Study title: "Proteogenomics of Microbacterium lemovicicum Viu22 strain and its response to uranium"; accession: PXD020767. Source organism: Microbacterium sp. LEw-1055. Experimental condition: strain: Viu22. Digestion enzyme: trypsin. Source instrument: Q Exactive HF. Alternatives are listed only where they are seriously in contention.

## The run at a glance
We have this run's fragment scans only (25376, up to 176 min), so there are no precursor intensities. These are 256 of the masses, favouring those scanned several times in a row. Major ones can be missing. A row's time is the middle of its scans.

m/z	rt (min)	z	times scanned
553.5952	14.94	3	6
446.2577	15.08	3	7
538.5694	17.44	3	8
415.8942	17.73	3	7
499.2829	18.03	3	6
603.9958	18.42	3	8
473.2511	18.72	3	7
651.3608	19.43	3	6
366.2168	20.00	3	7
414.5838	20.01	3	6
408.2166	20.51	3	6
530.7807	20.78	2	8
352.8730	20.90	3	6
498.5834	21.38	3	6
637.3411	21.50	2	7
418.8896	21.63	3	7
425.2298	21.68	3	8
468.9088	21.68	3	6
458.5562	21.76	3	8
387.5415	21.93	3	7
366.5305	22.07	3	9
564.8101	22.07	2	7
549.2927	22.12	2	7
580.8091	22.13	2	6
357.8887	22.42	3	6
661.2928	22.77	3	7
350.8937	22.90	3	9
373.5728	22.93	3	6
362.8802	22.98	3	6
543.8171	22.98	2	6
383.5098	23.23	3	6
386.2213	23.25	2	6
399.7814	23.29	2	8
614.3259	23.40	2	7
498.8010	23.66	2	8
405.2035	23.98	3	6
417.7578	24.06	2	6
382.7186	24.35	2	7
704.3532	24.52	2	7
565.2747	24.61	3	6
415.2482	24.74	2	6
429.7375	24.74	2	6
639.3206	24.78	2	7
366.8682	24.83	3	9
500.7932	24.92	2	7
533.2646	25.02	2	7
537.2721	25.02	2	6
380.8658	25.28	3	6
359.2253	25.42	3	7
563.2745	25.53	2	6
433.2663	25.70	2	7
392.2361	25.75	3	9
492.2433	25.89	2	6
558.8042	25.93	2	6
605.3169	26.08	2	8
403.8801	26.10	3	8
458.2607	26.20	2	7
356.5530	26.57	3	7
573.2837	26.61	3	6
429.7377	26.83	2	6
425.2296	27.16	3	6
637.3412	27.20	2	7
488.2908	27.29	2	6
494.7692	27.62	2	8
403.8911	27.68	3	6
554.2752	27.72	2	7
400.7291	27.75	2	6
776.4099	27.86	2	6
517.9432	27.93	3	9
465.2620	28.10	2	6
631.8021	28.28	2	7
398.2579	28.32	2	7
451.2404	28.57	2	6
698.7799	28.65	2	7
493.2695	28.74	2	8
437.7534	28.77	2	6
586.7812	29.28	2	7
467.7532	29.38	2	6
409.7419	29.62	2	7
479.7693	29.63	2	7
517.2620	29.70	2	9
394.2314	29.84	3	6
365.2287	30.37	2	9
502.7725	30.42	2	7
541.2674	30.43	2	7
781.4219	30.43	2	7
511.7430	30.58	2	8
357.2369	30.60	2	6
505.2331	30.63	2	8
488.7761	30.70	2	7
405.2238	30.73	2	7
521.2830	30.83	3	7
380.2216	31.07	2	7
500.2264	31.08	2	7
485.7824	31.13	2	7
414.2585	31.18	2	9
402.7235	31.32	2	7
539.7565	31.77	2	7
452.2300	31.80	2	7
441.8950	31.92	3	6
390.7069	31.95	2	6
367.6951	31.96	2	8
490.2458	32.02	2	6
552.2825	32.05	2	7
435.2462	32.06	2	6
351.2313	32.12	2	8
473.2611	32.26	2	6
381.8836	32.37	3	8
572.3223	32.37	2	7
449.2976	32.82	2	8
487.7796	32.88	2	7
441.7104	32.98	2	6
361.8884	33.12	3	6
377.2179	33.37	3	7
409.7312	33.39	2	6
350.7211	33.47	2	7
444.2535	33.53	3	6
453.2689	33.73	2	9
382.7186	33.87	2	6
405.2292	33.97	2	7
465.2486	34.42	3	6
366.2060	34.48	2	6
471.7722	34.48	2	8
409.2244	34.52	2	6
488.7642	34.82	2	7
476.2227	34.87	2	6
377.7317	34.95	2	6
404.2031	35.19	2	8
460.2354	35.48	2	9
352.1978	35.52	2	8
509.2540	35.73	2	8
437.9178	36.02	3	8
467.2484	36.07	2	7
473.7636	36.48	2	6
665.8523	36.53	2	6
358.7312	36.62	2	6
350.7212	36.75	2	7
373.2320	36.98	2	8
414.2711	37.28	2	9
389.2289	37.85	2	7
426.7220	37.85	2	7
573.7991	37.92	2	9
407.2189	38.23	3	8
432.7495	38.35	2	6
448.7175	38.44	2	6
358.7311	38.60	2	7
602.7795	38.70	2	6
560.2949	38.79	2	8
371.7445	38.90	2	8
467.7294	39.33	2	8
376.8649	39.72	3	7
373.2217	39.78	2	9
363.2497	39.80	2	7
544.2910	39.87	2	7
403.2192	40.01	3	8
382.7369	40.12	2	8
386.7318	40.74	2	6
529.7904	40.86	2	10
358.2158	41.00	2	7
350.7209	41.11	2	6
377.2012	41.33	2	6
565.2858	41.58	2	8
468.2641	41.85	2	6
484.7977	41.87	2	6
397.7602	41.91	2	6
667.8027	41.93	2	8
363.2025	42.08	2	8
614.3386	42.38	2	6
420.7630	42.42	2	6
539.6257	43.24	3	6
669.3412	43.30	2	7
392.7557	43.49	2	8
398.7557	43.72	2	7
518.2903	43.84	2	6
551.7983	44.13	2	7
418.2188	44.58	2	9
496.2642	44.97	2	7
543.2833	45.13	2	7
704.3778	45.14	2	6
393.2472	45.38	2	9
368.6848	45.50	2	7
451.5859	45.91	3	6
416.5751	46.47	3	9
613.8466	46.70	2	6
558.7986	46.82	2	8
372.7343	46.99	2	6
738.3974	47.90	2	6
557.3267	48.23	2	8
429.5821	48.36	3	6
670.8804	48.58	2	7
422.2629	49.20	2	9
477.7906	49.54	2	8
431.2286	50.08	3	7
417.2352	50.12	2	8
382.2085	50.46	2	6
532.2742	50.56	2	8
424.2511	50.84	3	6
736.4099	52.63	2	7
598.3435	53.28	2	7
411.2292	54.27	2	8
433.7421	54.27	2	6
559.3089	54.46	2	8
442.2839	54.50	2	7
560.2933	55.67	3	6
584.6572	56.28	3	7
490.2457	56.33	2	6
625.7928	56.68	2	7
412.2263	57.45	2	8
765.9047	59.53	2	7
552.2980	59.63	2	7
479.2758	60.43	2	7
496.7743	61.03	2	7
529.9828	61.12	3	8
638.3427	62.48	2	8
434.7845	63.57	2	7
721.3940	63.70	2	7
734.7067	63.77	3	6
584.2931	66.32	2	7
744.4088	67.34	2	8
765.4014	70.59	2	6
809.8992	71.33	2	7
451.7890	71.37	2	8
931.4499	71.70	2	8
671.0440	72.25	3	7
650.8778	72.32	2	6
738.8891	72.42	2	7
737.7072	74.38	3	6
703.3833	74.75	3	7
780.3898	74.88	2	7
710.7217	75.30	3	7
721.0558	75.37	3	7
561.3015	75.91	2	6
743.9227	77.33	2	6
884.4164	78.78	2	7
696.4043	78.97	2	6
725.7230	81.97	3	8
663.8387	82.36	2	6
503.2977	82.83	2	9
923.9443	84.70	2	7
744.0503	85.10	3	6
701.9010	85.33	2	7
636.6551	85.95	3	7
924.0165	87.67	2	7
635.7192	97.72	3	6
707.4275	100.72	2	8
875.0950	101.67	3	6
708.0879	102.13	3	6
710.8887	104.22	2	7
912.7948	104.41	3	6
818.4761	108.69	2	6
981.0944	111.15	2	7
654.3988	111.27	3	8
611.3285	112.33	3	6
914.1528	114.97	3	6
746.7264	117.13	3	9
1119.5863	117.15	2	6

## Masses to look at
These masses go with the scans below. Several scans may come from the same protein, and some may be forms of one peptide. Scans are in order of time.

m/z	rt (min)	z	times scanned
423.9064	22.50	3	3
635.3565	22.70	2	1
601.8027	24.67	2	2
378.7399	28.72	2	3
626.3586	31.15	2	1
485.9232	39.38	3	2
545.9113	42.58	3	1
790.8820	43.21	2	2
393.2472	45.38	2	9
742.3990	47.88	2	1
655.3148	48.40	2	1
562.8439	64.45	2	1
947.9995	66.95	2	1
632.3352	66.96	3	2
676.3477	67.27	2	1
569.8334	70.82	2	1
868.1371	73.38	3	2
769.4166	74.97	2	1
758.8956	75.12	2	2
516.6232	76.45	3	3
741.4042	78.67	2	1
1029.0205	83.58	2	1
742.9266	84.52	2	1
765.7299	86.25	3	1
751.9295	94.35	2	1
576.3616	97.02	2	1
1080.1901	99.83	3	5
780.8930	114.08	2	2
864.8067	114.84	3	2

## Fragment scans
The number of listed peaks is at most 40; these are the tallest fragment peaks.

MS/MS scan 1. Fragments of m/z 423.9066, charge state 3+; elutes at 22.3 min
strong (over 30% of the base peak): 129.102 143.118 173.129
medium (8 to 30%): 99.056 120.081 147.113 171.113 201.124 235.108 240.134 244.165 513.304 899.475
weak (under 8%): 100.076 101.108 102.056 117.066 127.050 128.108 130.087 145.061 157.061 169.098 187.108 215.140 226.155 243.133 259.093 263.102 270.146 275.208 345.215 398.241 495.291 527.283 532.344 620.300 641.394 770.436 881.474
Ion assignments: 101.108 [imm K]; 102.056 [imm E]; 129.102 [y1-H2O]; 130.087 [y1-NH3]; 143.118 [a2]; 147.113 [y1]; 169.098 [internal-PA]; 171.113 [b2]; 173.129 [internal-SL-CO]; 187.108 [internal-VS]; 201.124 [internal-SL]; 215.140 [internal-LE-CO]; 226.155 [y2-H2O]; 240.134 [b3-H2O]; 243.133 [internal-LE]; 244.165 [y2]; 259.093 [internal-EE]; 270.146 [internal-PAT]; 345.215 [y3]; 398.241 [y4-H2O]; 495.291 [y5-H2O]; 513.304 [y5]; 641.394 [y6]; 770.436 [y7]; 881.474 [y8-H2O]; 899.475 [y8]
Best match: AVSLEEKPATPK
Assignment confidence: near certain

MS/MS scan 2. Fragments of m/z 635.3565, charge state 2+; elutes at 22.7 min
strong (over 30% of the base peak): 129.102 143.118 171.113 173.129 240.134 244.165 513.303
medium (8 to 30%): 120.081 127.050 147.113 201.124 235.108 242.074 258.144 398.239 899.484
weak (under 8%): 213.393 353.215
Same neutral mass as scan 1, at another charge and at about the same time. The peaks in common include scan 1's b2, y1, y2, y5 and y8.
Ion assignments: 129.102 [y1-H2O]; 143.118 [a2]; 147.113 [y1]; 171.113 [b2]; 173.129 [internal-SL-CO]; 201.124 [internal-SL]; 240.134 [b3-H2O]; 244.165 [y2]; 258.144 [b3]; 353.215 [b4-H2O]; 398.239 [y4-H2O]; 513.303 [y5]; 899.484 [y8]
Best match: AVSLEEKPATPK
Assignment confidence: near certain

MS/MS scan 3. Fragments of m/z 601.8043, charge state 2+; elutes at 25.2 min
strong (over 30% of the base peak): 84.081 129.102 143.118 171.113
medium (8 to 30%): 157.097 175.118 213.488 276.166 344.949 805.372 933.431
Ion assignments: 129.102 [internal-VG-CO]; 143.118 [a2]; 157.097 [internal-VG]; 171.113 [b2]; 175.118 [y1]; 276.166 [y2]; 805.372 [y7]; 933.431 [y9]
Best match: AVVGAAEEAETR
Assignment confidence: very likely

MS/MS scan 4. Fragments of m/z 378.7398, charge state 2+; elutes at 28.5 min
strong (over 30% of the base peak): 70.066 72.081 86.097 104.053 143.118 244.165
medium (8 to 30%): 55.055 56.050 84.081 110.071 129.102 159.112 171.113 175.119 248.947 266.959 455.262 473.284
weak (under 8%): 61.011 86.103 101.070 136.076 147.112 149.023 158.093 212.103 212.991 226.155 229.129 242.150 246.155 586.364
Ion assignments: 72.081 [imm V]; 86.097 [imm L/I]; 143.118 [a2]; 158.093 [y1-NH3]; 171.113 [b2]; 175.119 [y1]; 229.129 [y2-NH3]; 242.150 [internal-ALG]; 246.155 [y2]; 473.284 [y5]; 586.364 [y6]
Best match: VALGAVAR
Assignment confidence: very likely

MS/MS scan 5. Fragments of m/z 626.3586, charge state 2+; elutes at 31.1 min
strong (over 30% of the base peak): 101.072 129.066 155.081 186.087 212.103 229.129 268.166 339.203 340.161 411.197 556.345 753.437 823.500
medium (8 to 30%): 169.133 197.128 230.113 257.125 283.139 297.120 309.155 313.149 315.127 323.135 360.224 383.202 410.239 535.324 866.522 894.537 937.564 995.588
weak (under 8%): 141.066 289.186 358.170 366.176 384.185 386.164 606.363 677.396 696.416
Ion assignments: 101.072 [a2]; 129.066 [b2]; 169.133 [internal-PV-CO]; 186.087 [b3]; 197.128 [internal-PV]; 212.103 [internal-GAT-H2O]; 229.129 [a4]; 230.113 [internal-GAT]; 257.125 [b4]; 268.166 [internal-APV]; 289.186 [y3]; 339.203 [internal-APVA]; 340.161 [b5-H2O]; 358.170 [b5]; 360.224 [y4]; 410.239 [internal-PVAAA]; 411.197 [b6-H2O]; 535.324 [internal-PVAPVA]; 556.345 [y6]; 823.500 [y9]; 894.537 [y10]; 995.588 [y11]
Best match: GAGATAPVAPVAAAK
Assignment confidence: near certain
Looks chimeric with: EGQAIGAHVTLR (2+, m/z 626.35): 315.127 [b3]; 386.164 [b4]; 696.416 [y6]; 753.437 [y7]; 866.522 [y8]

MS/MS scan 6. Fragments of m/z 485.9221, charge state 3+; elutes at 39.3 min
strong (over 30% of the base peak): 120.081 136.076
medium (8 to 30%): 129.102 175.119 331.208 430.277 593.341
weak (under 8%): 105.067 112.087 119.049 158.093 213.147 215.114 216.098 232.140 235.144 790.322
Ion assignments: 112.087 [imm R-NH3]; 136.076 [imm Y]; 158.093 [y1-NH3]; 175.119 [y1]; 215.114 [y2-NH3]; 216.098 [b2]; 232.140 [y2]; 331.208 [y3]; 430.277 [y4]; 593.341 [y5]
Best match: SQGKEVAYYVVGR
Assignment confidence: very likely

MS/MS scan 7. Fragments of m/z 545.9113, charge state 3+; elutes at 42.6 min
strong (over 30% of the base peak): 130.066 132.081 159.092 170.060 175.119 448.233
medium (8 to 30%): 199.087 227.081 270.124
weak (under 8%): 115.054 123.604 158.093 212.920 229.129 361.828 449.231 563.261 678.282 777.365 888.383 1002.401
Ion assignments: 158.093 [y1-NH3]; 159.092 [imm W]; 175.119 [y1]; 229.129 [y2-NH3]; 448.233 [y4]; 563.261 [y5]; 678.282 [y6]
Best match: WGAGDSERVDDAMAR
Assignment confidence: very likely

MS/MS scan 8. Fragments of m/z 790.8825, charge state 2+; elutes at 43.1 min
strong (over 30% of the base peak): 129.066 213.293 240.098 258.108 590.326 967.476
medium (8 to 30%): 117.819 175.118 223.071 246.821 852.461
Ion assignments: 175.118 [y1]; 240.098 [b2-H2O]; 258.108 [b2]; 590.326 [y6]; 852.461 [y8]; 967.476 [y9]
Best match: EQVEQDYVASTGVR
Assignment confidence: very likely

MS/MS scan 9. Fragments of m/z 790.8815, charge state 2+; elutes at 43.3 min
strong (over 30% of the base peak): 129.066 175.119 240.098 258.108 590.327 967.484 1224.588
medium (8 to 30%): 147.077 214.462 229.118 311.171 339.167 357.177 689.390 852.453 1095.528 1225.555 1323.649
The same precursor as scan 8 and at about the same time. Shared peaks include that scan's b2, y1, y6, y8 and y9.
Ion assignments: 175.119 [y1]; 229.118 [internal-VE]; 240.098 [b2-H2O]; 258.108 [b2]; 339.167 [b3-H2O]; 357.177 [b3]; 590.327 [y6]; 689.390 [y7]; 852.453 [y8]; 967.484 [y9]; 1095.528 [y10]; 1224.588 [y11]; 1323.649 [y12]
Best match: EQVEQDYVASTGVR
Assignment confidence: near certain

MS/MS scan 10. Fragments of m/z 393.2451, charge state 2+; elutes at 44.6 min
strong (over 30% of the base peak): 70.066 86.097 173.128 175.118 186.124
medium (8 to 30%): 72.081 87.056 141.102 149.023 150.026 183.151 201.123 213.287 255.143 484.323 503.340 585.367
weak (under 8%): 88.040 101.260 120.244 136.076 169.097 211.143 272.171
Ion assignments: 70.066 [imm P]; 72.081 [imm V]; 86.097 [imm L/I]; 173.128 [a2]; 175.118 [y1]; 201.123 [b2]; 255.143 [y2-NH3]; 272.171 [y2]; 484.323 [y4]; 585.367 [y5]
Best match: SLTLVPR
Assignment confidence: very likely

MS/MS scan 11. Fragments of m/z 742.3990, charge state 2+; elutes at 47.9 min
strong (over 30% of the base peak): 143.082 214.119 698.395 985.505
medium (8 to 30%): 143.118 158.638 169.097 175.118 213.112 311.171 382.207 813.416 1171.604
Ion assignments: 143.082 [b2]; 169.097 [internal-PA]; 175.118 [y1]; 214.119 [b3]; 382.207 [b5-H2O]; 698.395 [y7]; 813.416 [y8]; 985.505 [y10]; 1171.604 [y12]
Best match: AAAVSVTADNPALAGR
Assignment confidence: very likely

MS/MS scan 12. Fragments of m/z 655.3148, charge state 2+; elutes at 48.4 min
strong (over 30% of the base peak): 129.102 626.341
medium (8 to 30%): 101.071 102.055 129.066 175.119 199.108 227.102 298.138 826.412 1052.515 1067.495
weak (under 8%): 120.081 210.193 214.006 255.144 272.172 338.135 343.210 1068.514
Ion assignments: 101.071 [a2]; 102.055 [imm E]; 129.066 [b2]; 175.119 [y1]; 199.108 [internal-EP-CO]; 227.102 [internal-EP]; 255.144 [y2-NH3]; 272.172 [y2]; 298.138 [internal-AEP]; 343.210 [y3]; 626.341 [y5]; 826.412 [y7]; 1052.515 [y9]
Best match: GAEPEAEPWAPR
Assignment confidence: near certain

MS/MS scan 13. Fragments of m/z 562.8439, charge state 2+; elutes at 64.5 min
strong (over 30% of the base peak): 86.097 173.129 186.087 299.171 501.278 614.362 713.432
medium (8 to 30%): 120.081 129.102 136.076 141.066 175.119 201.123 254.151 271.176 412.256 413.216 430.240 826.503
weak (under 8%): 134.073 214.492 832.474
Ion assignments: 86.097 [imm L/I]; 175.119 [y1]; 186.087 [b3]; 271.176 [a4]; 299.171 [b4]; 412.256 [b5]; 413.216 [y4-NH3]; 430.240 [y4]; 501.278 [y5]; 614.362 [y6]; 713.432 [y7]
Best match: GGALLVIAPTGR
Assignment confidence: near certain

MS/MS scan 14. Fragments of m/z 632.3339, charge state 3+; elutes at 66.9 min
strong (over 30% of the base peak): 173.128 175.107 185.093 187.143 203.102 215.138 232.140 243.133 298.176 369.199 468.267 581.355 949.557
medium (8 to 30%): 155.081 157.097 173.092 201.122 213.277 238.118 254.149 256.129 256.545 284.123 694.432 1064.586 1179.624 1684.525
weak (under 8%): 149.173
Ion assignments: 155.081 [internal-PG]; 173.092 [internal-AT]; 173.128 [internal-TV-CO]; 175.107 [a2]; 185.093 [b2-H2O]; 187.143 [internal-TI-CO]; 201.122 [internal-TV]; 203.102 [b2]; 215.138 [internal-TI]; 232.140 [y2]; 238.118 [internal-PGT-H2O]; 243.133 [internal-IE]; 256.129 [internal-PGT]; 298.176 [b3-H2O]; 369.199 [y3]; 468.267 [y4]; 581.355 [y5]; 694.432 [y6]; 949.557 [y9]; 1064.586 [y10]; 1179.624 [y11]
Best match: TTIEATVDDPGTILVHGR
Assignment confidence: near certain

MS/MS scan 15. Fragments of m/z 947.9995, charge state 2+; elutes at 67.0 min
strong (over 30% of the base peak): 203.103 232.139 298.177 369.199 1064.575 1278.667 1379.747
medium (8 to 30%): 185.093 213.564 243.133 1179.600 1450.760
Same neutral mass as scan 14, in a different charge state and at about the same time. Recurring here: that scan's b2, y2, y3, y10 and y11.
Ion assignments: 185.093 [b2-H2O]; 203.103 [b2]; 232.139 [y2]; 243.133 [internal-IE]; 298.177 [b3-H2O]; 369.199 [y3]; 1064.575 [y10]; 1179.600 [y11]; 1278.667 [y12]; 1379.747 [y13]; 1450.760 [y14]
Best match: TTIEATVDDPGTILVHGR
Assignment confidence: very likely

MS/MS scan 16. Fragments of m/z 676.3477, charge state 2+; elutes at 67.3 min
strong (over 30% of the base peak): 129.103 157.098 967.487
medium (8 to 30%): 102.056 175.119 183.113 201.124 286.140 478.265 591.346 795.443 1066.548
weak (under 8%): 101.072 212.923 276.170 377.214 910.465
Ion assignments: 102.056 [imm E]; 129.103 [a2]; 157.098 [b2]; 175.119 [y1]; 276.170 [y2]; 286.140 [b3]; 377.214 [y3]; 478.265 [y4]; 591.346 [y5]; 795.443 [y7]; 910.465 [y8]; 967.487 [y9]; 1066.548 [y10]
Best match: GVEVGDGFLTTTR
Assignment confidence: near certain

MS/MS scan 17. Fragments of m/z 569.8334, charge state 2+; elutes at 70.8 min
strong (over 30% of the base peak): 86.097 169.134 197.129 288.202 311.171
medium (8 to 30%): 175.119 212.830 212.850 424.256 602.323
Ion assignments: 86.097 [imm L/I]; 169.134 [a2]; 175.119 [y1]; 197.129 [b2]; 288.202 [y2]; 311.171 [b3]; 424.256 [b4]; 602.323 [y6]
Best match: PVNLLGAADIR
Assignment confidence: near certain

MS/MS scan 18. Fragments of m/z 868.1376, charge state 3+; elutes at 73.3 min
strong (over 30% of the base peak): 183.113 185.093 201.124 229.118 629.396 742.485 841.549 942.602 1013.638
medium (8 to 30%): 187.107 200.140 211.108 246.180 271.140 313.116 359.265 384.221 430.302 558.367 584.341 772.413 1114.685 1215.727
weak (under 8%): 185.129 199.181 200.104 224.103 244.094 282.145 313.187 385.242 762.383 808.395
Ion assignments: 185.129 [internal-LA]; 200.104 [internal-AQ]; 200.140 [internal-AK]; 201.124 [a2]; 211.108 [b2-H2O]; 229.118 [b2]; 244.094 [internal-AGD]; 246.180 [y2]; 271.140 [internal-AQA]; 282.145 [b3-H2O]; 313.187 [internal-LAQ]; 359.265 [y3]; 384.221 [internal-LAQA]; 385.242 [internal-ATVL]; 430.302 [y4]; 558.367 [y5]; 629.396 [y6]; 742.485 [y7]; 772.413 [b7]; 841.549 [y8]; 942.602 [y9]; 1013.638 [y10]; 1114.685 [y11]; 1215.727 [y12]
Best match: EVAKKTDDVAGDGTTTATVLAQALVK
Assignment confidence: near certain

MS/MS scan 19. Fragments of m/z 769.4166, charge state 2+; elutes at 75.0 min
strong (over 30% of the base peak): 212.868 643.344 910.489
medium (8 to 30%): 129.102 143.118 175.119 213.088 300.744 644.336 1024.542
Ion assignments: 143.118 [a2]; 175.119 [y1]; 643.344 [y5]; 910.489 [y8]; 1024.542 [y9]
Best match: GLTELNPAVPEELR
Assignment confidence: very likely

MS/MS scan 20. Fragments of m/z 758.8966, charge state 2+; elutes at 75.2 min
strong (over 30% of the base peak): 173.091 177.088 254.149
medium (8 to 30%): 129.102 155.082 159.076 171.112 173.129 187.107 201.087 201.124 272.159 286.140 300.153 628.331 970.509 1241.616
Ion assignments: 155.082 [b2-H2O]; 159.076 [y2-H2O]; 171.112 [internal-VA]; 173.091 [b2]; 173.129 [internal-TV-CO]; 177.088 [y2]; 187.107 [internal-VS]; 201.087 [internal-AE]; 201.124 [internal-TV]; 254.149 [b3-H2O]; 272.159 [b3]; 286.140 [internal-VAD]; 300.153 [internal-AEV]; 970.509 [b10]; 1241.616 [b13]
Best match: ATVADGVLKDAAEVSA
Assignment confidence: very likely

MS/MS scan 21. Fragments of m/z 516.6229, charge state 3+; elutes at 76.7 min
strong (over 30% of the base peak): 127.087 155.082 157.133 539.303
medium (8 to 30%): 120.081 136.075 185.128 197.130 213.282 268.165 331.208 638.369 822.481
Ion assignments: 127.087 [a2]; 155.082 [b2]; 157.133 [internal-AL-CO]; 185.128 [internal-AL]; 268.165 [b3]; 331.208 [y3]; 539.303 [y5]; 638.369 [y6]; 822.481 [y8]
Best match: GPLIDTEALVAHVGR
Assignment confidence: very likely

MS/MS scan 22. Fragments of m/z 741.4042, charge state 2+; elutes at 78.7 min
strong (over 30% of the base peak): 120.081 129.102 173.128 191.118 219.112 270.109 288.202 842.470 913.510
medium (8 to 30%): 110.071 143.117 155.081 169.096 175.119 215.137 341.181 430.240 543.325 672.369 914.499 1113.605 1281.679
Ion assignments: 173.128 [a2]; 175.119 [y1]; 270.109 [internal-PGD]; 430.240 [y4]; 543.325 [y5]; 672.369 [y6]; 842.470 [y8]; 913.510 [y9]; 1281.679 [y13]
Best match: SLPGDVAGIELPASR
Assignment confidence: near certain

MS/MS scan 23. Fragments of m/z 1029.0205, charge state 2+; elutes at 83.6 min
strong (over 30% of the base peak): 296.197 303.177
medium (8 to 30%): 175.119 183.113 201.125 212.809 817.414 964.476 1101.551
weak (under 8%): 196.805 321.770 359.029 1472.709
Ion assignments: 175.119 [y1]; 183.113 [b2-H2O]; 201.125 [b2]; 296.197 [b3-H2O]; 303.177 [y2]; 817.414 [y8]; 964.476 [y9]; 1101.551 [y10]; 1472.709 [y13]
Best match: VTLVGDELEHFGTAGLDQR
Assignment confidence: very likely

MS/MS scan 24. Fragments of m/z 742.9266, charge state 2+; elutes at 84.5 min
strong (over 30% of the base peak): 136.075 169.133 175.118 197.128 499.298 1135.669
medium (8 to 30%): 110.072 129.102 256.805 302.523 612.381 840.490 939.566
Ion assignments: 136.075 [imm Y]; 169.133 [internal-VP-CO]; 175.118 [y1]; 197.128 [internal-VP]; 499.298 [y5]; 612.381 [y6]; 840.490 [y8]; 939.566 [y9]; 1135.669 [y11]
Best match: YSVPVVEVIGPAVR
Assignment confidence: very likely

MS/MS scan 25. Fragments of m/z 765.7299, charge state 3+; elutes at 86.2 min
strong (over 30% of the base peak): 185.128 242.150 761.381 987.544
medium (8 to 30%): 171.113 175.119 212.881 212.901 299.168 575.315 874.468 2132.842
Ion assignments: 171.113 [internal-LG]; 175.119 [y1]; 185.128 [b2]; 242.150 [internal-LQ]; 575.315 [y5]; 761.381 [y7]; 874.468 [y8]; 987.544 [y9]
Best match: ALLQAMNNSDHLLLGEAEISR
Assignment confidence: very likely

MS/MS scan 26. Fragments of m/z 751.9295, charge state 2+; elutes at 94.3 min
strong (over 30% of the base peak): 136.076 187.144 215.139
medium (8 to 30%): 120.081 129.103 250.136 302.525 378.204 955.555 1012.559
Ion assignments: 129.103 [y1-H2O]; 136.076 [imm Y]; 187.144 [a2]; 215.139 [b2]; 378.204 [b3]; 955.555 [y9]; 1012.559 [y10]
Best match: TLYLGPDELLVAAK
Assignment confidence: very likely

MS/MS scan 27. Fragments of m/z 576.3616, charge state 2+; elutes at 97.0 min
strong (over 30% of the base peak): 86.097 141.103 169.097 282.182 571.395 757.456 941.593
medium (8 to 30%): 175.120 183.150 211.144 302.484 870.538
Ion assignments: 86.097 [imm L/I]; 141.103 [internal-PA-CO]; 169.097 [internal-PA]; 175.120 [y1]; 183.150 [a2]; 211.144 [b2]; 282.182 [b3]; 571.395 [y5]; 757.456 [y7]; 870.538 [y8]; 941.593 [y9]
Best match: LPALADLAVLR
Assignment confidence: near certain

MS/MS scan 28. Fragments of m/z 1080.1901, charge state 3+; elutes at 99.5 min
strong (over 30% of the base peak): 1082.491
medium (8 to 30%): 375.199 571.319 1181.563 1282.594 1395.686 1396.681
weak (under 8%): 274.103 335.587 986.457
Ion assignments: 274.103 [internal-GDT]; 375.199 [y3]; 986.457 [b8]; 1082.491 [y9]; 1181.563 [y10]; 1282.594 [y11]; 1395.686 [y12]; 1396.681 [y12 M+1]
Best match: LKHDAEEYLGDTVSDAVITVPAYFNDAER
Assignment confidence: toss-up

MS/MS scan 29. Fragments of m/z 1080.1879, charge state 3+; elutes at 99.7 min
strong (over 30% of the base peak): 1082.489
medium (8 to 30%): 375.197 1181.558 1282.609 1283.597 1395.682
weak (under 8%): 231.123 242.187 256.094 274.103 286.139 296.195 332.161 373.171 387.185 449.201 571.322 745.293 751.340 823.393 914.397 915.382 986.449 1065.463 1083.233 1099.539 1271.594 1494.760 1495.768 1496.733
Ion assignments: 242.187 [b2]; 256.094 [internal-GDT-H2O]; 274.103 [internal-GDT]; 286.139 [internal-LGD]; 332.161 [internal-PAY]; 373.171 [internal-GDTV]; 375.197 [y3]; 387.185 [internal-LGDT]; 449.201 [internal-YLGD]; 751.340 [y6]; 823.393 [b7]; 914.397 [y7]; 986.449 [b8]; 1065.463 [y9-NH3]; 1082.489 [y9]; 1099.539 [b9]; 1181.558 [y10]; 1271.594 [b11]; 1282.609 [y11]; 1395.682 [y12]; 1494.760 [y13]; 1495.768 [y13 M+1]
Best match: LKHDAEEYLGDTVSDAVITVPAYFNDAER
Assignment confidence: very likely

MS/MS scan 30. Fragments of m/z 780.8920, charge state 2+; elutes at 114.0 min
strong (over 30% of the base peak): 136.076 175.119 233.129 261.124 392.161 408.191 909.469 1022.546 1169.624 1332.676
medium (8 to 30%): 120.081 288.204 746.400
Ion assignments: 120.081 [imm F]; 136.076 [imm Y]; 175.119 [y1]; 233.129 [internal-PY-CO]; 261.124 [internal-PY]; 288.204 [y2]; 392.161 [b3]; 408.191 [internal-PYF]; 746.400 [y6]; 909.469 [y7]; 1022.546 [y8]; 1169.624 [y9]; 1332.676 [y10]
Best match: MPYFLYSLEELR
Assignment confidence: near certain

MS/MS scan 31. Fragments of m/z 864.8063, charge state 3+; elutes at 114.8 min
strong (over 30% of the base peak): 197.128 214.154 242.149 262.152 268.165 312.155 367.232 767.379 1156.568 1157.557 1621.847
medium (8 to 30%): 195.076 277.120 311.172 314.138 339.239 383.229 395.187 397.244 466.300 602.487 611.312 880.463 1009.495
Ion assignments: 197.128 [internal-PV]; 214.154 [a2]; 242.149 [b2]; 262.152 [y2]; 268.165 [internal-IPG]; 311.172 [b3-H2O]; 312.155 [b3-NH3]; 367.232 [internal-PGLV]; 466.300 [internal-PGLVV]; 767.379 [y7]; 880.463 [y8]; 1009.495 [y9]; 1156.568 [y10]; 1621.847 [y15]
Best match: QLSVVETTIPGLVVFELPVHGDSR
Assignment confidence: very likely

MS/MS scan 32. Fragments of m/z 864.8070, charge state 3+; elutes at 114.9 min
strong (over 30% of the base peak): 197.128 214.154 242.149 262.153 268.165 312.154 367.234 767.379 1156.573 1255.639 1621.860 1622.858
The same precursor as scan 31 and at about the same time. Shared peaks include that scan's b2, y2, y7, y10 and y15.
Ion assignments: 197.128 [internal-PV]; 214.154 [a2]; 242.149 [b2]; 262.153 [y2]; 268.165 [internal-IPG]; 312.154 [b3-NH3]; 367.234 [internal-PGLV]; 767.379 [y7]; 1156.573 [y10]; 1255.639 [y11]; 1621.860 [y15]; 1622.858 [y15 M+1]
Best match: QLSVVETTIPGLVVFELPVHGDSR
Assignment confidence: very likely

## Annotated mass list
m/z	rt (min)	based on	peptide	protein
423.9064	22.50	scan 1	AVSLEEKPATPK	-
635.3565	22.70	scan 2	AVSLEEKPATPK	-
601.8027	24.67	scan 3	AVVGAAEEAETR	-
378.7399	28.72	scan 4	VALGAVAR	a variant or close relative of aroC
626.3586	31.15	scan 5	GAGATAPVAPVAAAK	-
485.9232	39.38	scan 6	SQGKEVAYYVVGR	-
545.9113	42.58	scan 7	WGAGDSERVDDAMAR	-
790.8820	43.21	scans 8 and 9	EQVEQDYVASTGVR	-
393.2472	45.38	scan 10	SLTLVPR	-
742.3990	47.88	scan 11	AAAVSVTADNPALAGR	-
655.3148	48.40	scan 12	GAEPEAEPWAPR	-
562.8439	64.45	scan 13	GGALLVIAPTGR	-
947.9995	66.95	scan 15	TTIEATVDDPGTILVHGR	-
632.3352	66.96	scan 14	TTIEATVDDPGTILVHGR	-
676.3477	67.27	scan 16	GVEVGDGFLTTTR	a variant or close relative of aroC
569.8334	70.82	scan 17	PVNLLGAADIR	-
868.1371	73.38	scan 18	EVAKKTDDVAGDGTTTATVLAQALVK	-
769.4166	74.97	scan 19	GLTELNPAVPEELR	-
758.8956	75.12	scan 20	ATVADGVLKDAAEVSA	-
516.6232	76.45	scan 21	GPLIDTEALVAHVGR	-
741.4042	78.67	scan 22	SLPGDVAGIELPASR	-
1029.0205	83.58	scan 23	VTLVGDELEHFGTAGLDQR	-
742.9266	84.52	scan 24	YSVPVVEVIGPAVR	-
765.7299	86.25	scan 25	ALLQAMNNSDHLLLGEAEISR	-
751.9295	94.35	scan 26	TLYLGPDELLVAAK	-
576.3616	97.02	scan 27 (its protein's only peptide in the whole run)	LPALADLAVLR	Alpha/beta hydrolase (A0A4Y3QMV3) (rests on one peptide)
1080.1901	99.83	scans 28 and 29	LKHDAEEYLGDTVSDAVITVPAYFNDAER	-
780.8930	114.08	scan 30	MPYFLYSLEELR	-
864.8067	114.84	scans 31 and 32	QLSVVETTIPGLVVFELPVHGDSR	-

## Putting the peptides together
- Scans 4 and 16: 2 peptides of Chorismate synthase (aroC, A0ACD4BB37, Microbacterium maritypicum) or of its close relatives.